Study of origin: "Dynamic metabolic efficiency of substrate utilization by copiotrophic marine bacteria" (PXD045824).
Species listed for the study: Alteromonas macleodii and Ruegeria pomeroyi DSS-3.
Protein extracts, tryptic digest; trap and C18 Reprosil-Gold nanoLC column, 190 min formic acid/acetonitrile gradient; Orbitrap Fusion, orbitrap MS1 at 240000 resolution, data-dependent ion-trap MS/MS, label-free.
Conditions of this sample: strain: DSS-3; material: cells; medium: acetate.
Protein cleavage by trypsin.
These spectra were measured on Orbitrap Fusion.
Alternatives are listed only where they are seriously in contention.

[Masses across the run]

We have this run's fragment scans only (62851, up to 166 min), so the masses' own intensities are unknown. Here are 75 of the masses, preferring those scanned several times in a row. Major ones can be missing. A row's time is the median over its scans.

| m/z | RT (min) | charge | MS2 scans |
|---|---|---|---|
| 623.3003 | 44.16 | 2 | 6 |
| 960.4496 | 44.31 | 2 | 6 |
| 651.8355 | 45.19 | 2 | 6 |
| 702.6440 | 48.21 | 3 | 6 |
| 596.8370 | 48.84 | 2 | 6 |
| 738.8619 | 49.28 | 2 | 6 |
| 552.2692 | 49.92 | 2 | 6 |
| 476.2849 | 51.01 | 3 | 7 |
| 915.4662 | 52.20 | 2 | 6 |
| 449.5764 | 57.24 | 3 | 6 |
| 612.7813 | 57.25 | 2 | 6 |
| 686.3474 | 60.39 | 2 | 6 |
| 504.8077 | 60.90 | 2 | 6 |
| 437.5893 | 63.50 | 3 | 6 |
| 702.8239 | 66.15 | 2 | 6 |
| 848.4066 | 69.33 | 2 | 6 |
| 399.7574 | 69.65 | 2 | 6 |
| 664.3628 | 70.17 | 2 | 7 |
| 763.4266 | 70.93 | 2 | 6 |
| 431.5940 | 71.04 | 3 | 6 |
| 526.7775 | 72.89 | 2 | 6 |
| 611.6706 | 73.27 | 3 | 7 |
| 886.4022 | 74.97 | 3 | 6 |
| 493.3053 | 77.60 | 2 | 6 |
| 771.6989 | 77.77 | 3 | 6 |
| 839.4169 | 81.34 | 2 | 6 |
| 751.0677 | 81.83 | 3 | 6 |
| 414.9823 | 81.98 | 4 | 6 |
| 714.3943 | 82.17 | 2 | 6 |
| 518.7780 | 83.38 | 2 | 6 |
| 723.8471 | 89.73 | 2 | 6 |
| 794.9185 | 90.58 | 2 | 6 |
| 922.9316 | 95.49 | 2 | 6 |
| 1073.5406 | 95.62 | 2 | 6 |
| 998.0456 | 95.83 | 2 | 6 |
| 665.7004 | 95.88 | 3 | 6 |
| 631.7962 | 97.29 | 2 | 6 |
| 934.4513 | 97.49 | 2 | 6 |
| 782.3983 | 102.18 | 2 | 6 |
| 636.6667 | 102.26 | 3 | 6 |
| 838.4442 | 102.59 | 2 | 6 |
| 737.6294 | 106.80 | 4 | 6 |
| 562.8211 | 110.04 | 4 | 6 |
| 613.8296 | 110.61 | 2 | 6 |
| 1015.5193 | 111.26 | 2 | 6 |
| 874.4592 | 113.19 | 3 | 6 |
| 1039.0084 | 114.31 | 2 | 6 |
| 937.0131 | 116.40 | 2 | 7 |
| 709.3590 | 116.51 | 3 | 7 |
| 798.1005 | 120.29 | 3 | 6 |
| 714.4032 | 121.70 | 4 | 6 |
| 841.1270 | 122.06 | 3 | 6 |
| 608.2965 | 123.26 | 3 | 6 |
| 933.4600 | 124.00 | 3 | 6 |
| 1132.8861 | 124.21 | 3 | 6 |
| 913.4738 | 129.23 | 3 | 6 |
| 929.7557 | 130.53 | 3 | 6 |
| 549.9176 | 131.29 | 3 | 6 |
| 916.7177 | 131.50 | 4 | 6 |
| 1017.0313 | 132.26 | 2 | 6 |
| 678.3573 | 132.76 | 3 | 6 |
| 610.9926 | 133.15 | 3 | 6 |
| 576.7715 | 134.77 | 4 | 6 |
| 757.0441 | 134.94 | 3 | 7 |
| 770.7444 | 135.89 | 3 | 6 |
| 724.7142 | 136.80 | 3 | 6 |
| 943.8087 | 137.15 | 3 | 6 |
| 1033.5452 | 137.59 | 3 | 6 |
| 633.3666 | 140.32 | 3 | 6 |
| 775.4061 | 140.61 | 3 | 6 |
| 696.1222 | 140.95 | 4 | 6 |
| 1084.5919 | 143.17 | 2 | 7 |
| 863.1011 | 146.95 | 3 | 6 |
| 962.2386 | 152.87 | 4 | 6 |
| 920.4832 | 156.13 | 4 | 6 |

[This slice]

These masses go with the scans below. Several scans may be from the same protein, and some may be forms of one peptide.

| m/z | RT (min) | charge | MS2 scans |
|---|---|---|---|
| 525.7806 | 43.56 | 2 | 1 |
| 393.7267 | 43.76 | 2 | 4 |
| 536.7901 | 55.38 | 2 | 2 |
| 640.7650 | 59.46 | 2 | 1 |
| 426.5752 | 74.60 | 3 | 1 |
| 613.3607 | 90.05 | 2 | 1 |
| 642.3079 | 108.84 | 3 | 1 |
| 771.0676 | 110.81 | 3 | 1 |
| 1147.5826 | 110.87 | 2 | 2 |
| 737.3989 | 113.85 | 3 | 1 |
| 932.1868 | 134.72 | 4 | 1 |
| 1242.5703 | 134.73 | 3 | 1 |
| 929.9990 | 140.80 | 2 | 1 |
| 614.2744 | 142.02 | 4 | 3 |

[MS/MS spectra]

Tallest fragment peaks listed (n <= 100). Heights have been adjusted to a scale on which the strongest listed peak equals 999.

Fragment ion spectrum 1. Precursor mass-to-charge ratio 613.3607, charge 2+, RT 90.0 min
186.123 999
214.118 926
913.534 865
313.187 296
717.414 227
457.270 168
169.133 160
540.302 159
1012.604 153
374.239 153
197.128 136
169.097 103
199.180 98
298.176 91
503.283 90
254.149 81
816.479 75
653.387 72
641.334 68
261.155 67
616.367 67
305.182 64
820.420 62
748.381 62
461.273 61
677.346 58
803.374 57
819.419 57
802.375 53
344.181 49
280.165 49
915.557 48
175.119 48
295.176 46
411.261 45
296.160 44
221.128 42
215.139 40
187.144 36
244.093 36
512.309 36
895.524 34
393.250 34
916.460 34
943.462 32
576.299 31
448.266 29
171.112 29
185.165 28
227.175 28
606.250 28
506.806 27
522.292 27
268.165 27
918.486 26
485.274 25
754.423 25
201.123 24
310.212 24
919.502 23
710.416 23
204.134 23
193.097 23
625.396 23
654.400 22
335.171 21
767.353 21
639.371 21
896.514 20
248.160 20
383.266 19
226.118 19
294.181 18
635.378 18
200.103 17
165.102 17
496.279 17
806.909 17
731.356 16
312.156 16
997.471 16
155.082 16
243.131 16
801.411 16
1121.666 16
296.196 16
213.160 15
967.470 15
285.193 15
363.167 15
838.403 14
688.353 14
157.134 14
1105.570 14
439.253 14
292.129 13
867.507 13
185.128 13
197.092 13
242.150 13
Hits:
- NVVPVTLELGGK [high]
Assignments: {"169.133": "internal VP-CO", "171.112": "internal LG", "186.123": "a2", "187.144": "internal TL-CO", "197.092": "b2-NH3", "197.128": "internal VP", "201.123": "internal VT", "204.134": "y2", "214.118": "b2", "215.139": "internal TL", "261.155": "y3", "280.165": "internal PVT-H2O", "285.193": "a3", "295.176": "b3-H2O", "296.160": "b3-NH3", "296.196": "internal VVP", "298.176": "internal PVT", "313.187": "b3", "344.181": "internal TLE", "374.239": "y4", "411.261": "internal PVTL", "448.266": "y9-H2O++", "457.270": "y9++", "485.274": "y5-H2O", "503.283": "y5", "506.806": "y10++", "540.302": "internal PVTLE", "616.367": "y6", "653.387": "internal PVTLEL", "717.414": "y7", "816.479": "y8", "895.524": "y9-H2O", "896.514": "y9-NH3", "913.534": "y9", "1012.604": "y10"}

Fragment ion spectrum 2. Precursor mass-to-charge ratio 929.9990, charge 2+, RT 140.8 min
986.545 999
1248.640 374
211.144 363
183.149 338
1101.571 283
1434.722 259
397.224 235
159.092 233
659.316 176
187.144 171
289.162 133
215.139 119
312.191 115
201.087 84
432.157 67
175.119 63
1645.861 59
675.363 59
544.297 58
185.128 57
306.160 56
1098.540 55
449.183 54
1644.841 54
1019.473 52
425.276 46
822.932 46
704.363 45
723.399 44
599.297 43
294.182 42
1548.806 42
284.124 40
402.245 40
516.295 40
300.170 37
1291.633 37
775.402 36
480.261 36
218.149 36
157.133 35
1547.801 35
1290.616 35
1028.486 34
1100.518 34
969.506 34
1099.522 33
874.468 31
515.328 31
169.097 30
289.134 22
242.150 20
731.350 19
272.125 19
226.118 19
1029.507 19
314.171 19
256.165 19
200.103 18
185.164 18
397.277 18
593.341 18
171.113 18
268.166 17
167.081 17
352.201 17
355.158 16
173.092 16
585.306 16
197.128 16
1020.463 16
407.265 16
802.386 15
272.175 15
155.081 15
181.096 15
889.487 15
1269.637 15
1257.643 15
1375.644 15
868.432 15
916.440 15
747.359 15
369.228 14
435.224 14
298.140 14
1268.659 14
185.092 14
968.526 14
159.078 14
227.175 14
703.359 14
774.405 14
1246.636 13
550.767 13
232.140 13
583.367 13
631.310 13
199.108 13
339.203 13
Hits:
- TLPLWFDPTLC[Carbamidomethyl]LIGGR [high]
Assignments: {"159.092": "immonium W", "171.113": "internal IG", "175.119": "y1", "181.096": "internal PT-H2O", "183.149": "internal LP-CO", "187.144": "a2", "197.128": "b2-H2O", "199.108": "internal PT", "211.144": "internal LP", "215.139": "b2", "227.175": "internal LI", "232.140": "y2", "272.175": "internal LW-CO", "289.162": "y3", "294.182": "b3-H2O", "300.170": "internal LW", "312.191": "b3", "397.224": "internal PLW", "402.245": "y4", "407.265": "b4-H2O", "425.276": "b4", "449.183": "internal WFD", "515.328": "y5", "585.306": "internal PTLC[Carbamidomethyl]L", "593.341": "b5-H2O", "659.316": "internal PLWFD", "675.363": "y6", "774.405": "y13++", "822.932": "y14++", "889.487": "y8", "968.526": "y9-H2O", "986.545": "y9", "1101.571": "y10", "1248.640": "y11", "1434.722": "y12", "1547.801": "y13", "1548.806": "y13 isotope", "1644.841": "y14"}

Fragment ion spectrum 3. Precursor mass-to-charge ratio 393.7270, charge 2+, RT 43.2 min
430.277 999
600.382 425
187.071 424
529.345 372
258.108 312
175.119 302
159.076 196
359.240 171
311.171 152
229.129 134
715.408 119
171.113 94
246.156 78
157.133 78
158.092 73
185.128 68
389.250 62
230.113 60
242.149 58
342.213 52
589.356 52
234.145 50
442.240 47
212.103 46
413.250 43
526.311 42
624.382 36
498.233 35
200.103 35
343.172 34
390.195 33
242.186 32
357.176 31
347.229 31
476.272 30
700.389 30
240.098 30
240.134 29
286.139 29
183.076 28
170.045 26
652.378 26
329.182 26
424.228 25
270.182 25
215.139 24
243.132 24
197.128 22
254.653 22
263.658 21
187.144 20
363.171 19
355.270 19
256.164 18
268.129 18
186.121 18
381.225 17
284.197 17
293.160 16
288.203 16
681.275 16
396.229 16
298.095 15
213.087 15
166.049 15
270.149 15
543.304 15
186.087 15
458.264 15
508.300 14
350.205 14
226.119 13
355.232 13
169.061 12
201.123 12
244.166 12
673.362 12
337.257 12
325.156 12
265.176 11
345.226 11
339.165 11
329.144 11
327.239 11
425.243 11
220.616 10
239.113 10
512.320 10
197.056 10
Hits:
- ADAVALAR [fairly high]
- ADAVAIAR [very low]
Assignments for the leading candidate: {"157.133": "internal AL-CO", "158.092": "y1-NH3", "159.076": "a2", "169.061": "b2-H2O", "171.113": "internal AV", "175.119": "y1", "185.128": "internal AL", "187.071": "b2", "229.129": "y2-NH3", "230.113": "a3", "240.098": "b3-H2O", "242.149": "internal AVA", "246.156": "y2", "256.164": "internal ALA", "258.108": "b3", "265.176": "y5++", "284.197": "internal VAL", "286.139": "internal DAV", "329.182": "a4", "339.165": "b4-H2O", "342.213": "y3-NH3", "355.232": "internal AVAL", "357.176": "b4", "359.240": "y3", "413.250": "y4-NH3", "430.277": "y4", "512.320": "y5-NH3", "529.345": "y5", "600.382": "y6", "715.408": "y7"}
Likely also present: EGRVPLHTLR/3 at m/z 393.23, with y2 288.203, b3 343.172, y3 389.250, b4 442.240, y4 526.311, b6 652.378

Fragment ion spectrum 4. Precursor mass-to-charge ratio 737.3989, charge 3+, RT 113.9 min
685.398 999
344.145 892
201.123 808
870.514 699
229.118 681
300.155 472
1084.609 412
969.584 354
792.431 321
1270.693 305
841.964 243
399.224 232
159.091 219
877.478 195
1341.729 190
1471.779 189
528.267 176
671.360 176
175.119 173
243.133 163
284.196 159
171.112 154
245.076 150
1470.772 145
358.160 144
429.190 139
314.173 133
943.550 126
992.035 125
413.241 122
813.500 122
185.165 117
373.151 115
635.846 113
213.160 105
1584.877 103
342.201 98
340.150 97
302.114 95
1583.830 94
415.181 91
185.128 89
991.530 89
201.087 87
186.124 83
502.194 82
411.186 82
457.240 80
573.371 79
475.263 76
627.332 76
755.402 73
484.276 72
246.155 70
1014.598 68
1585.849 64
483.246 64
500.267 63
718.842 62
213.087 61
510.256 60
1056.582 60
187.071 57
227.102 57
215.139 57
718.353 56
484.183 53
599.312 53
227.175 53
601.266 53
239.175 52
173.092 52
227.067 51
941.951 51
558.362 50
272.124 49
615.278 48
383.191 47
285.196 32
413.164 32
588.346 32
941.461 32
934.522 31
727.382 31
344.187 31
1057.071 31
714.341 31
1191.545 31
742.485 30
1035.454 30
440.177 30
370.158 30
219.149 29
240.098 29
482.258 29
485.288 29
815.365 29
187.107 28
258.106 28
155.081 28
Hits:
- VEDLAVIEAWDVGKPLTQAR [high]
Assignments: {"159.091": "immonium W", "171.112": "internal AV", "173.092": "internal EA-CO", "175.119": "y1", "185.128": "internal LA", "185.165": "internal VI-CO", "186.124": "internal GK", "201.087": "internal EA", "201.123": "a2", "213.160": "internal VI", "215.139": "internal LT", "227.067": "internal ED-H2O", "229.118": "b2", "243.133": "internal IE", "245.076": "internal ED", "246.155": "y2", "272.124": "internal DVG", "284.196": "internal LAV", "300.155": "internal DLA", "302.114": "internal WD", "314.173": "internal IEA", "340.150": "internal EDL-H2O", "342.201": "internal VIE", "344.145": "b3", "358.160": "internal EDL", "373.151": "internal AWD", "399.224": "internal DLAV", "413.241": "internal AVIE", "475.263": "y4", "485.288": "y9++", "500.267": "a5", "502.194": "internal EAWD", "510.256": "b5-H2O", "528.267": "b5", "588.346": "y5", "627.332": "b6", "635.846": "y11++", "671.360": "y12++", "685.398": "y6", "727.382": "y13-NH3++", "792.431": "y14++", "813.500": "y7", "841.964": "y15++", "870.514": "y8", "877.478": "y16++", "969.584": "y9", "991.530": "y18++", "992.035": "y18++ isotope", "1084.609": "y10", "1270.693": "y11", "1341.729": "y12", "1470.772": "y13", "1471.779": "y13 isotope", "1583.830": "y14"}

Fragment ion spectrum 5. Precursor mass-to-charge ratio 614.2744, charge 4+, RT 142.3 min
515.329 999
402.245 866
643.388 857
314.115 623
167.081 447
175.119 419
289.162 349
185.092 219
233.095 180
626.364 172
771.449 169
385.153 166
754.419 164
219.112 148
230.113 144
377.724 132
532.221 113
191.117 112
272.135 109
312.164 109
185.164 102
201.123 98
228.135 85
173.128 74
Hits: no confident match

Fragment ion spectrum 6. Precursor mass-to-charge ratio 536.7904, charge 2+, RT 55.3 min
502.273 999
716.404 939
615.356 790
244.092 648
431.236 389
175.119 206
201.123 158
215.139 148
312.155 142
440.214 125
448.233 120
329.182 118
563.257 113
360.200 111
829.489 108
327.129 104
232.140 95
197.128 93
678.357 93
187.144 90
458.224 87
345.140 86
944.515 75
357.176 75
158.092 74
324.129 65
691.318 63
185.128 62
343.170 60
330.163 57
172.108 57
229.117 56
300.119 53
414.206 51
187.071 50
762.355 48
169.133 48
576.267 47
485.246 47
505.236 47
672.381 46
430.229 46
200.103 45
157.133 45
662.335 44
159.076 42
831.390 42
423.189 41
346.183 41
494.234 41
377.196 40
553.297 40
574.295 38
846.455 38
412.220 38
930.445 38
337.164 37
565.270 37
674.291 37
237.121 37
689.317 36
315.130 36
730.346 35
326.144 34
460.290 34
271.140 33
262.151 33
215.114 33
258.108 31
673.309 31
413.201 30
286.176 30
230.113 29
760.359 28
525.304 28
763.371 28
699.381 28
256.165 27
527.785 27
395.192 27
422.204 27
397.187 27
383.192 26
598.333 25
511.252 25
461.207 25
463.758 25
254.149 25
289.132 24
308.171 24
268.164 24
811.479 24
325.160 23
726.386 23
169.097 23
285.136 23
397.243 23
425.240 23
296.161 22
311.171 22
Hits:
- GADLTIAAQGR [high]
Assignments: {"157.133": "internal IA-CO", "158.092": "y1-NH3", "159.076": "internal AD-CO", "172.108": "internal AQ-CO", "175.119": "y1", "185.128": "internal IA", "187.071": "internal AD", "187.144": "internal LT-CO", "197.128": "internal LT-H2O", "200.103": "internal AQ", "201.123": "internal DL-CO", "215.114": "y2-NH3", "215.139": "internal LT", "229.117": "internal DL", "232.140": "y2", "244.092": "b3", "256.165": "internal IAA", "268.164": "internal TIA-H2O", "271.140": "internal AAQ", "286.176": "internal TIA", "312.155": "internal DLT-H2O", "329.182": "a4", "330.163": "internal DLT", "343.170": "y3-NH3", "357.176": "b4", "360.200": "y3", "414.206": "y4-NH3", "430.229": "a5", "431.236": "y4", "440.214": "b5-H2O", "458.224": "b5", "463.758": "y9-H2O++", "485.246": "y5-NH3", "502.273": "y5", "527.785": "p-H2O++", "553.297": "b6-H2O", "598.333": "y6-NH3", "615.356": "y6", "699.381": "y7-NH3", "716.404": "y7", "811.479": "y8-H2O", "829.489": "y8", "944.515": "y9"}

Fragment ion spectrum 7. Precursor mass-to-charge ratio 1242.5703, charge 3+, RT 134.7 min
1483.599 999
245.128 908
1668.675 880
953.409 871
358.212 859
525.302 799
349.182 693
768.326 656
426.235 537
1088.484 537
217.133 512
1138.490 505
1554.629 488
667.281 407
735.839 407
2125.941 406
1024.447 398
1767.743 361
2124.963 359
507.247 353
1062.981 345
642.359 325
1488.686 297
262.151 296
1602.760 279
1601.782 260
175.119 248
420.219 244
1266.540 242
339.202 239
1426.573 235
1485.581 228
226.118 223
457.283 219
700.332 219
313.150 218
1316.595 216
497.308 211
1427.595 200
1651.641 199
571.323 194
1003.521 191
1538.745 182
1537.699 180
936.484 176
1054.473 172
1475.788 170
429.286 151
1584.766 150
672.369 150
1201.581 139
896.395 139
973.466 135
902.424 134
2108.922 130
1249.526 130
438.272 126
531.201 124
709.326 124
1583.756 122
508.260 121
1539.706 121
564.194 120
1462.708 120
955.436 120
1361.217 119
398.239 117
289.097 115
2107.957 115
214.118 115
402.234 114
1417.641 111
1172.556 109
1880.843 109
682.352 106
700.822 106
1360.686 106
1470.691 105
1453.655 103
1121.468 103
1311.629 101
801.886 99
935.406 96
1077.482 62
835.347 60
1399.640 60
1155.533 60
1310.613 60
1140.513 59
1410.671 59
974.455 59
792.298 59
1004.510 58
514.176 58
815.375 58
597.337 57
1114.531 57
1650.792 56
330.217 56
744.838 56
Hits:
- SPQLVFDDADLDTALPFLVNAGC[Carbamidomethyl]QNAGQTC[Carbamidomethyl]SASSR [high]
Assignments: {"175.119": "y1", "214.118": "internal VN", "226.118": "internal PQ", "245.128": "y2-NH3", "262.151": "y2", "289.097": "internal C[Carbamidomethyl]Q", "313.150": "b3", "339.202": "internal PQL", "349.182": "y3", "358.212": "internal LPF", "398.239": "a4", "420.219": "y4", "426.235": "b4", "438.272": "internal PQLV", "457.283": "internal PFLV", "497.308": "a5", "507.247": "y5", "525.302": "b5", "571.323": "internal PFLVN", "642.359": "internal PFLVNA", "667.281": "y6", "672.369": "b6", "768.326": "y7", "896.395": "y8", "902.424": "b8", "935.406": "y9-H2O", "953.409": "y9", "955.436": "b9-H2O", "973.466": "b9", "1024.447": "y10", "1054.473": "y20-NH3++", "1062.981": "y20++", "1088.484": "b10", "1121.468": "y11-NH3", "1138.490": "y11", "1201.581": "b11", "1249.526": "y12-NH3", "1266.540": "y12", "1310.613": "y25-H2O++", "1316.595": "b12", "1399.640": "b13-H2O", "1417.641": "b13", "1426.573": "y13", "1470.691": "b14-H2O", "1483.599": "y14", "1488.686": "b14", "1554.629": "y15", "1583.756": "b15-H2O", "1584.766": "b15-H2O isotope", "1601.782": "b15", "1651.641": "y16-NH3", "1668.675": "y16", "1767.743": "y17", "1880.843": "y18", "2124.963": "y20"}

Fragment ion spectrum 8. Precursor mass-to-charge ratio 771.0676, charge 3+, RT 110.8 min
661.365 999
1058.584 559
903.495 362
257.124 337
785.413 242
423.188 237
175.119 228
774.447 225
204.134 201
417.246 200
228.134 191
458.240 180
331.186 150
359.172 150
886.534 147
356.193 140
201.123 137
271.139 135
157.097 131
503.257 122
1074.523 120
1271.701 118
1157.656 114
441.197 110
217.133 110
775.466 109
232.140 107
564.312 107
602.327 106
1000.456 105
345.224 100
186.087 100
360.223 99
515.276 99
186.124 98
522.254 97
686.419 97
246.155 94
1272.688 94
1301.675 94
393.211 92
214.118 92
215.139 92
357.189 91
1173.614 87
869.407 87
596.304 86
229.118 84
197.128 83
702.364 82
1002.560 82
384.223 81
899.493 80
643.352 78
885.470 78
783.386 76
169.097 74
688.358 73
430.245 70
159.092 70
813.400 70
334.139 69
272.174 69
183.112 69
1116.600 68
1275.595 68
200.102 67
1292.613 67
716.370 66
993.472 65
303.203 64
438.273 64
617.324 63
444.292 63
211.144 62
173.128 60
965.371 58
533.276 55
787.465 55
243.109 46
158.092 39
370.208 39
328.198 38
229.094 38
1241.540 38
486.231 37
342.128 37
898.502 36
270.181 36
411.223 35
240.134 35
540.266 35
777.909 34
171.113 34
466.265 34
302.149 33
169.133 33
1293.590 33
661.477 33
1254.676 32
Hits:
- AGQVFINNYGAGGGVELPFGGVGK via the M+3 peak [fairly high]
Assignments: {"186.087": "internal GAG", "186.124": "y2-H2O", "204.134": "y2", "214.118": "internal GGV", "243.109": "internal GAGG", "257.124": "b3", "271.139": "internal GGGV", "302.149": "internal PFG", "303.203": "y3", "328.198": "a4", "331.186": "y7++", "356.193": "b4", "359.172": "internal PFGG", "360.223": "y4", "417.246": "y5", "458.240": "internal PFGGV", "486.231": "b5-NH3", "503.257": "b5", "564.312": "y6", "661.365": "y7", "774.447": "y8", "885.470": "y9-H2O", "903.495": "y9", "1002.560": "y10", "1116.600": "y12", "1173.614": "y13", "1301.675": "y15"}

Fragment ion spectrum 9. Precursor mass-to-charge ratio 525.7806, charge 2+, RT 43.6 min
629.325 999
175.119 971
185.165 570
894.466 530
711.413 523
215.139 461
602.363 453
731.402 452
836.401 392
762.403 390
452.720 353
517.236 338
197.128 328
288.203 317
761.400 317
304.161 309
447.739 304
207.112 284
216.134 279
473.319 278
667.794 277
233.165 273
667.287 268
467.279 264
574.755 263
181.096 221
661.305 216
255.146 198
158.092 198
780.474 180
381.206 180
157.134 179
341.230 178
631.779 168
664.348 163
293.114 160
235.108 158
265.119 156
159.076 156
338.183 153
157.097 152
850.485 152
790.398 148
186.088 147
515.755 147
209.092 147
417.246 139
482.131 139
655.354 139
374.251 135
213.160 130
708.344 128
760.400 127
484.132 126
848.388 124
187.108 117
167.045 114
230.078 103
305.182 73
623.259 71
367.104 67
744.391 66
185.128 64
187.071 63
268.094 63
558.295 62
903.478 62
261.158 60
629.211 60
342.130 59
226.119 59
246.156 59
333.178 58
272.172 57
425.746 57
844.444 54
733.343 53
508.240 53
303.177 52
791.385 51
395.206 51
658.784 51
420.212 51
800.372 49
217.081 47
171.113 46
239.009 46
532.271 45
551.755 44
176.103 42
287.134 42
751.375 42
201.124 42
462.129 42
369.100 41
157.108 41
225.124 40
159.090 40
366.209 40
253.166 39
Hits:
- GVYEEVKAR [high]
Assignments: {"157.097": "b2", "157.108": "y1-H2O", "158.092": "y1-NH3", "175.119": "y1", "246.156": "y2", "366.209": "y6++", "374.251": "y3", "447.739": "y7++", "473.319": "y4", "602.363": "y5", "731.402": "y6", "894.466": "y7"}

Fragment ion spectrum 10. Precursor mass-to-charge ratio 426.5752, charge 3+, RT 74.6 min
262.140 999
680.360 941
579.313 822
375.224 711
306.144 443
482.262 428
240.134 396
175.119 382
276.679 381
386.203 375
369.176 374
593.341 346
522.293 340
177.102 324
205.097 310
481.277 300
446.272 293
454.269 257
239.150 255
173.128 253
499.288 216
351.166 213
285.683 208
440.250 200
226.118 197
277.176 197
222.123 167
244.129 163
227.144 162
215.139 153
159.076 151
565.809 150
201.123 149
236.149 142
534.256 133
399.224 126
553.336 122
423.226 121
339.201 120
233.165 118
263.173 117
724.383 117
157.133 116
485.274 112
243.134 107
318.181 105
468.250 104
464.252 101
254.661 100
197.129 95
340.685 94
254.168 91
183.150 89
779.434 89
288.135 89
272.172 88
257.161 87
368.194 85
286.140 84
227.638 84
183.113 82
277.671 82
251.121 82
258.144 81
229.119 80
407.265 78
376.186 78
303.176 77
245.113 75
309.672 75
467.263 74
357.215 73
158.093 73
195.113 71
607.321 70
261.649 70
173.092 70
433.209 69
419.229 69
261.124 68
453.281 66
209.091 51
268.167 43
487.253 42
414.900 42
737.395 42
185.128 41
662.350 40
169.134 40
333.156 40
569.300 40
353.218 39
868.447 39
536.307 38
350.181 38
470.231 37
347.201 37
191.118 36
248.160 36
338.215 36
Hits:
- QKEIVTGFLDK [high]
Assignments: {"159.076": "internal TG", "173.128": "internal VT-CO", "177.102": "internal GF-CO", "183.113": "internal VT-H2O", "201.123": "internal VT", "205.097": "internal GF", "215.139": "internal EI-CO", "229.119": "internal LD", "239.150": "b2-H2O", "240.134": "b2-NH3", "243.134": "internal EI", "244.129": "y2-H2O", "245.113": "y2-NH3", "257.161": "b2", "258.144": "internal KE", "261.649": "y4++", "262.140": "y2", "288.135": "internal TGF-H2O", "306.144": "internal TGF", "318.181": "internal GFL", "340.685": "y6++", "357.215": "y3-H2O", "368.194": "b3-H2O", "369.176": "b3-NH3", "375.224": "y3", "376.186": "internal FLD", "386.203": "b3", "419.229": "internal TGFL", "433.209": "internal GFLD", "481.277": "b4-H2O", "482.262": "b4-NH3", "499.288": "b4", "522.293": "y4", "579.313": "y5", "662.350": "y6-H2O", "680.360": "y6", "779.434": "y7"}

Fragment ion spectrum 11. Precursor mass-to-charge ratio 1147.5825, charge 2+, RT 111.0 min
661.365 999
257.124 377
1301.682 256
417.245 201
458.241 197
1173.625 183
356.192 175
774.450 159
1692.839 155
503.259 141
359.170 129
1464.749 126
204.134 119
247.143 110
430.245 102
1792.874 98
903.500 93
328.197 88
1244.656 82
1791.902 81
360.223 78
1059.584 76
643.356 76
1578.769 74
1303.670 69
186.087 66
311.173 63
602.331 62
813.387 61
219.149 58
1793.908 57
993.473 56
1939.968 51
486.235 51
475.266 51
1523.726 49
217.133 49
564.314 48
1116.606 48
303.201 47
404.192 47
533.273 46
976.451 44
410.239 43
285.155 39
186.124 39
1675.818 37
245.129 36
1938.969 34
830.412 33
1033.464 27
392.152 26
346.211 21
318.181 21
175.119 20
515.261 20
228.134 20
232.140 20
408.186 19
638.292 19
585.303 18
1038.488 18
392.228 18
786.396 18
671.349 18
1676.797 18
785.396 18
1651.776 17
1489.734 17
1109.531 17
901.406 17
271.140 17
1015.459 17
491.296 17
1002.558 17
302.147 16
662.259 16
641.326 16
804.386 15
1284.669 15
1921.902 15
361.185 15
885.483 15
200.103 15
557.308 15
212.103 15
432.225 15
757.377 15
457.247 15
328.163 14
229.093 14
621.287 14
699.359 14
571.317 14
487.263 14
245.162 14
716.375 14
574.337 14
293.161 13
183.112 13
Hits:
- AGQVFVNNYGAGGGVELPFGGVGK [high]
Assignments: {"186.087": "internal GQ", "186.124": "y2-H2O", "204.134": "y2", "217.133": "internal PF-CO", "219.149": "internal VF-CO", "228.134": "internal QV", "229.093": "internal NN", "245.129": "internal PF", "247.143": "internal VF", "257.124": "b3", "271.140": "internal GGGV", "285.155": "internal GQV", "302.147": "internal PFG", "303.201": "y3", "328.163": "internal VNN", "328.197": "a4", "346.211": "internal VFV", "356.192": "b4", "359.170": "internal PFGG", "360.223": "y4", "361.185": "internal FVN", "417.245": "y5", "432.225": "internal GQVF", "458.241": "internal PFGGV", "475.266": "a5", "486.235": "b5-NH3", "503.259": "b5", "515.261": "internal PFGGVG", "564.314": "y6", "574.337": "a6", "585.303": "b6-NH3", "602.331": "b6", "661.365": "y7", "716.375": "b7", "774.450": "y8", "813.387": "b8-NH3", "830.412": "b8", "885.483": "y9-H2O", "903.500": "y9", "976.451": "b9-NH3", "993.473": "b9", "1002.558": "y10", "1033.464": "b10-NH3", "1059.584": "y11", "1116.606": "y12", "1173.625": "y13", "1244.656": "y14", "1284.669": "y15-NH3", "1301.682": "y15", "1464.749": "y16", "1675.818": "y18-NH3", "1692.839": "y18", "1791.902": "y19", "1938.969": "y20", "1939.968": "y20 isotope"}

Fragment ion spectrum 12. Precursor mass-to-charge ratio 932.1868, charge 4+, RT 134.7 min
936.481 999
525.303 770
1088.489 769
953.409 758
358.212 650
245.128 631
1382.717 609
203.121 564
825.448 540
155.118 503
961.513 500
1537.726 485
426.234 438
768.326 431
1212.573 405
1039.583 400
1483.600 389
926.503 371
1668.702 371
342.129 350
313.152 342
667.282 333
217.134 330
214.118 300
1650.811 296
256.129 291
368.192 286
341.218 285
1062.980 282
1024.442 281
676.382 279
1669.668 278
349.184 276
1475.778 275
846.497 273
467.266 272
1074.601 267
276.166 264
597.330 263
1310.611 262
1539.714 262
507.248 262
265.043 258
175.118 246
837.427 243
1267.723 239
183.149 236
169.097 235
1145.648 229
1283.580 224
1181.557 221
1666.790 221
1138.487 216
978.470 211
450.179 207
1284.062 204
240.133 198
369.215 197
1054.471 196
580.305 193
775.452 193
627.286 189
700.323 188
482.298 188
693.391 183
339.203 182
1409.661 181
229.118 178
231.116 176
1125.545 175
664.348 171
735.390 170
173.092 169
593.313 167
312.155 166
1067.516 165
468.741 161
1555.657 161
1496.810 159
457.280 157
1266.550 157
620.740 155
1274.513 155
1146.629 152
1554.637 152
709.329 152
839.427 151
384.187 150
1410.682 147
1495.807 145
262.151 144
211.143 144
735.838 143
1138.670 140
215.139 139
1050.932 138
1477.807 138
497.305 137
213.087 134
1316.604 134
Same neutral mass as scan 7, at another charge and at about the same time. The peaks in common include that scan's y7, y9, y10, y11, y12, y14, y15 and y20++.
Hits:
- SPQLVFDDADLDTALPFLVNAGC[Carbamidomethyl]QNAGQTC[Carbamidomethyl]SASSR [high]
Assignments: {"175.118": "y1", "262.151": "y2", "313.152": "b3", "339.203": "internal PQL", "341.218": "internal QLV", "349.184": "y3", "358.212": "internal LPF", "426.234": "b4", "457.280": "internal PFLV", "497.305": "a5", "507.248": "y5", "525.303": "b5", "667.282": "y6", "768.326": "y7", "953.409": "y9", "1024.442": "y10", "1054.471": "y20-NH3++", "1062.980": "y20++", "1088.489": "b10", "1138.487": "y11", "1266.550": "y12", "1310.611": "y25-H2O++", "1316.604": "b12", "1483.600": "y14", "1554.637": "y15"}

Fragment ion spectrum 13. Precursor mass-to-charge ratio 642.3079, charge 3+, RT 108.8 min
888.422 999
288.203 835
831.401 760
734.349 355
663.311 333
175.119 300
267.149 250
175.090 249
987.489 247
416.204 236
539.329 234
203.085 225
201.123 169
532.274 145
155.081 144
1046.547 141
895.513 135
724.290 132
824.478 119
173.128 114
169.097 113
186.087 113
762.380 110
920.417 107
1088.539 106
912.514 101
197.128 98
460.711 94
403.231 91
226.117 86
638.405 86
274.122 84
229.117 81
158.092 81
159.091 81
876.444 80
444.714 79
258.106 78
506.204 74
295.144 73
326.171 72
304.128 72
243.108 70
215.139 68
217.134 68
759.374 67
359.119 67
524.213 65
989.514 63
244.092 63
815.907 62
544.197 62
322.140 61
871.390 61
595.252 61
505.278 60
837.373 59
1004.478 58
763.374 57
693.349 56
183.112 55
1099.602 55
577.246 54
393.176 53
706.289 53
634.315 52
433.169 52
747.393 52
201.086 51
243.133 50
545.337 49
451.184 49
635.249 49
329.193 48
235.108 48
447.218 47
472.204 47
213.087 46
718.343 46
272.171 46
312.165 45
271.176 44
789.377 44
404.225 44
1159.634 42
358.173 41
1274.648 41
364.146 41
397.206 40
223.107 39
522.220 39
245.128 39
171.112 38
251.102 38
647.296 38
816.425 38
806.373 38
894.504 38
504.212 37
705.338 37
Hits:
- MAASYAELTVGPAMEDLR [fairly high]
Assignments: {"155.081": "internal GP", "158.092": "y1-NH3", "169.097": "internal PA", "173.128": "internal TV-CO", "175.090": "a2", "175.119": "y1", "183.112": "internal TV-H2O", "197.128": "internal LT-H2O", "201.086": "internal AE", "201.123": "internal TV", "203.085": "b2", "215.139": "internal LT", "223.107": "internal SY-CO", "226.117": "internal GPA", "229.117": "internal DL", "235.108": "internal YA", "243.133": "internal EL", "251.102": "internal SY", "271.176": "y2-NH3", "274.122": "b3", "288.203": "y2", "304.128": "internal ASY-H2O", "322.140": "internal ASY", "393.176": "internal AASY", "403.231": "y3", "416.204": "y7++", "444.714": "y8++", "451.184": "internal SYAE", "506.204": "b5-H2O", "524.213": "b5", "532.274": "y4", "577.246": "b6-H2O", "595.252": "b6", "663.311": "y5", "706.289": "b7-H2O", "724.290": "b7", "734.349": "y6", "831.401": "y7", "837.373": "b8", "871.390": "y8-NH3", "888.422": "y8", "920.417": "b9-H2O", "987.489": "y9", "1088.539": "y10"}

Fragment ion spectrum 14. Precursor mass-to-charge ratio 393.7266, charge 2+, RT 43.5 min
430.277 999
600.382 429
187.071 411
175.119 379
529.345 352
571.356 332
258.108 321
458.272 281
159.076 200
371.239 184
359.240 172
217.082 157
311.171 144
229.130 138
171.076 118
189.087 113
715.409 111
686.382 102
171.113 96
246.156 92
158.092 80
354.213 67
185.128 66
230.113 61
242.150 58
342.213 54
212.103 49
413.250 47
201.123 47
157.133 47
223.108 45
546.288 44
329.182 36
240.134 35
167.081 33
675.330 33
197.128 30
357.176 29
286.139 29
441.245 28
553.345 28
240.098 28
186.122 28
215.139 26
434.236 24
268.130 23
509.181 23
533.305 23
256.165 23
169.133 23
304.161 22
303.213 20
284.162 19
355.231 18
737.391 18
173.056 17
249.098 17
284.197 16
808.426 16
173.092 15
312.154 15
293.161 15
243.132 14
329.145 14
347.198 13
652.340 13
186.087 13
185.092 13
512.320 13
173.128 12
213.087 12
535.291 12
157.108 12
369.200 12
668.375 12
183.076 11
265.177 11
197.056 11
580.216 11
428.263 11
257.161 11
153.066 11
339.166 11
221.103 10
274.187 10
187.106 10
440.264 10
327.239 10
Same precursor as scan 3 and at about the same time. Shared peaks include scan 3's y1, y2, y3, y4, y5, y5++, y6 and y7.
Hits:
- ADAVALAR [fairly high]
- ADAVAIAR [very low]
Assignments for the leading candidate: {"157.108": "y1-H2O", "157.133": "internal AL-CO", "158.092": "y1-NH3", "159.076": "a2", "171.113": "internal AV", "175.119": "y1", "185.128": "internal AL", "187.071": "b2", "229.130": "y2-NH3", "230.113": "a3", "240.098": "b3-H2O", "242.150": "internal AVA", "246.156": "y2", "256.165": "internal ALA", "258.108": "b3", "265.177": "y5++", "284.197": "internal VAL", "286.139": "internal DAV", "329.182": "a4", "339.166": "b4-H2O", "342.213": "y3-NH3", "355.231": "internal AVAL", "357.176": "b4", "359.240": "y3", "413.250": "y4-NH3", "430.277": "y4", "512.320": "y5-NH3", "529.345": "y5", "600.382": "y6", "715.409": "y7"}

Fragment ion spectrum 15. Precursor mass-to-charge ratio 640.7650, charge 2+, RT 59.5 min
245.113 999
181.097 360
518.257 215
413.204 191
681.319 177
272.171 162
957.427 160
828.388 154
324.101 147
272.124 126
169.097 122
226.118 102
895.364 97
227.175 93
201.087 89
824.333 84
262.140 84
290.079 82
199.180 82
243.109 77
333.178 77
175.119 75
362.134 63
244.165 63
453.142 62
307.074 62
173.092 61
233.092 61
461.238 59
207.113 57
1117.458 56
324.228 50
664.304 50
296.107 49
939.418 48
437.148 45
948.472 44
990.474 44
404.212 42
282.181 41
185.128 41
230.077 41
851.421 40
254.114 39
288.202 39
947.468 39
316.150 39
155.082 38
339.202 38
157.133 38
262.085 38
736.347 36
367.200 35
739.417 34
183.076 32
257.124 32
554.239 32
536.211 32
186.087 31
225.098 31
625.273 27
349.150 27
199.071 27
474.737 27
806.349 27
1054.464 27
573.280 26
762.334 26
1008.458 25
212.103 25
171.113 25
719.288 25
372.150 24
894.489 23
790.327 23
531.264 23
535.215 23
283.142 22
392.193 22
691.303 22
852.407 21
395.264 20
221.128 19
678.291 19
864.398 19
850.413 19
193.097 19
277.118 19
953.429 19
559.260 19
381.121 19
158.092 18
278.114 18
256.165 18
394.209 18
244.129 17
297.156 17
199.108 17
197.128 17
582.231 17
Hits:
- YC[Carbamidomethyl]EFYGGAADK [high]
Assignments: {"186.087": "internal GGA", "244.129": "y2-H2O", "245.113": "y2-NH3", "257.124": "internal GGAA", "262.140": "y2", "278.114": "internal YGG", "296.107": "a2", "316.150": "y3-NH3", "324.101": "b2", "333.178": "y3", "349.150": "internal YGGA", "404.212": "y4", "437.148": "internal C[Carbamidomethyl]EF", "453.142": "b3", "461.238": "y5", "518.257": "y6", "664.304": "y7-NH3", "681.319": "y7", "828.388": "y8", "939.418": "y9-H2O", "957.427": "y9", "1117.458": "y10"}

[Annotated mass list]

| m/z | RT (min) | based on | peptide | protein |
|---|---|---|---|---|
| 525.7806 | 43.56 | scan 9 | GVYEEVKAR | Aldehyde dehydrogenase family protein (Q5LWQ0) |
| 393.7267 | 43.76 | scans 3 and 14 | ADAVALAR | Aldehyde dehydrogenase family protein (Q5LWQ0) |
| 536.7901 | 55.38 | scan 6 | GADLTIAAQGR | Aldehyde dehydrogenase family protein (Q5LWQ0) |
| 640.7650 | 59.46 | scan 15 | YC[Carbamidomethyl]EFYGGAADK | Aldehyde dehydrogenase family protein (Q5LWQ0) |
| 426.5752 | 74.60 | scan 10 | QKEIVTGFLDK | Aldehyde dehydrogenase family protein (Q5LWQ0) |
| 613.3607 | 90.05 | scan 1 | NVVPVTLELGGK | Aldehyde dehydrogenase family protein (Q5LWQ0) |
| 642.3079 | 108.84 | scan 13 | MAASYAELTVGPAMEDLR | Aldehyde dehydrogenase family protein (Q5LWQ0) |
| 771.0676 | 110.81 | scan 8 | AGQVFINNYGAGGGVELPFGGVGK via the M+3 peak | a variant or close relative of Aldehyde dehydrogenase family protein (Q5LWQ0) |
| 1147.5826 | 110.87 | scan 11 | AGQVFVNNYGAGGGVELPFGGVGK | Aldehyde dehydrogenase family protein (Q5LWQ0) |
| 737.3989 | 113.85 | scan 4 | VEDLAVIEAWDVGKPLTQAR | Aldehyde dehydrogenase family protein (Q5LWQ0) |
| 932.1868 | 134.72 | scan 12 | SPQLVFDDADLDTALPFLVNAGC[Carbamidomethyl]QNAGQTC[Carbamidomethyl]SASSR | Aldehyde dehydrogenase family protein (Q5LWQ0) |
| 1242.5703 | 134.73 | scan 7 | SPQLVFDDADLDTALPFLVNAGC[Carbamidomethyl]QNAGQTC[Carbamidomethyl]SASSR | Aldehyde dehydrogenase family protein (Q5LWQ0) |
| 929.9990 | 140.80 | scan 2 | TLPLWFDPTLC[Carbamidomethyl]LIGGR | Aldehyde dehydrogenase family protein (Q5LWQ0) |
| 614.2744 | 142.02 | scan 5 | not assigned | - |

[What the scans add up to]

- Scans 1, 2, 3, 4, 6, 7, 8, 9, 10, 11, 12, 13, 14 and 15: 12 peptides of Aldehyde dehydrogenase family protein (SPO0097, Q5LWQ0) or of its close relatives.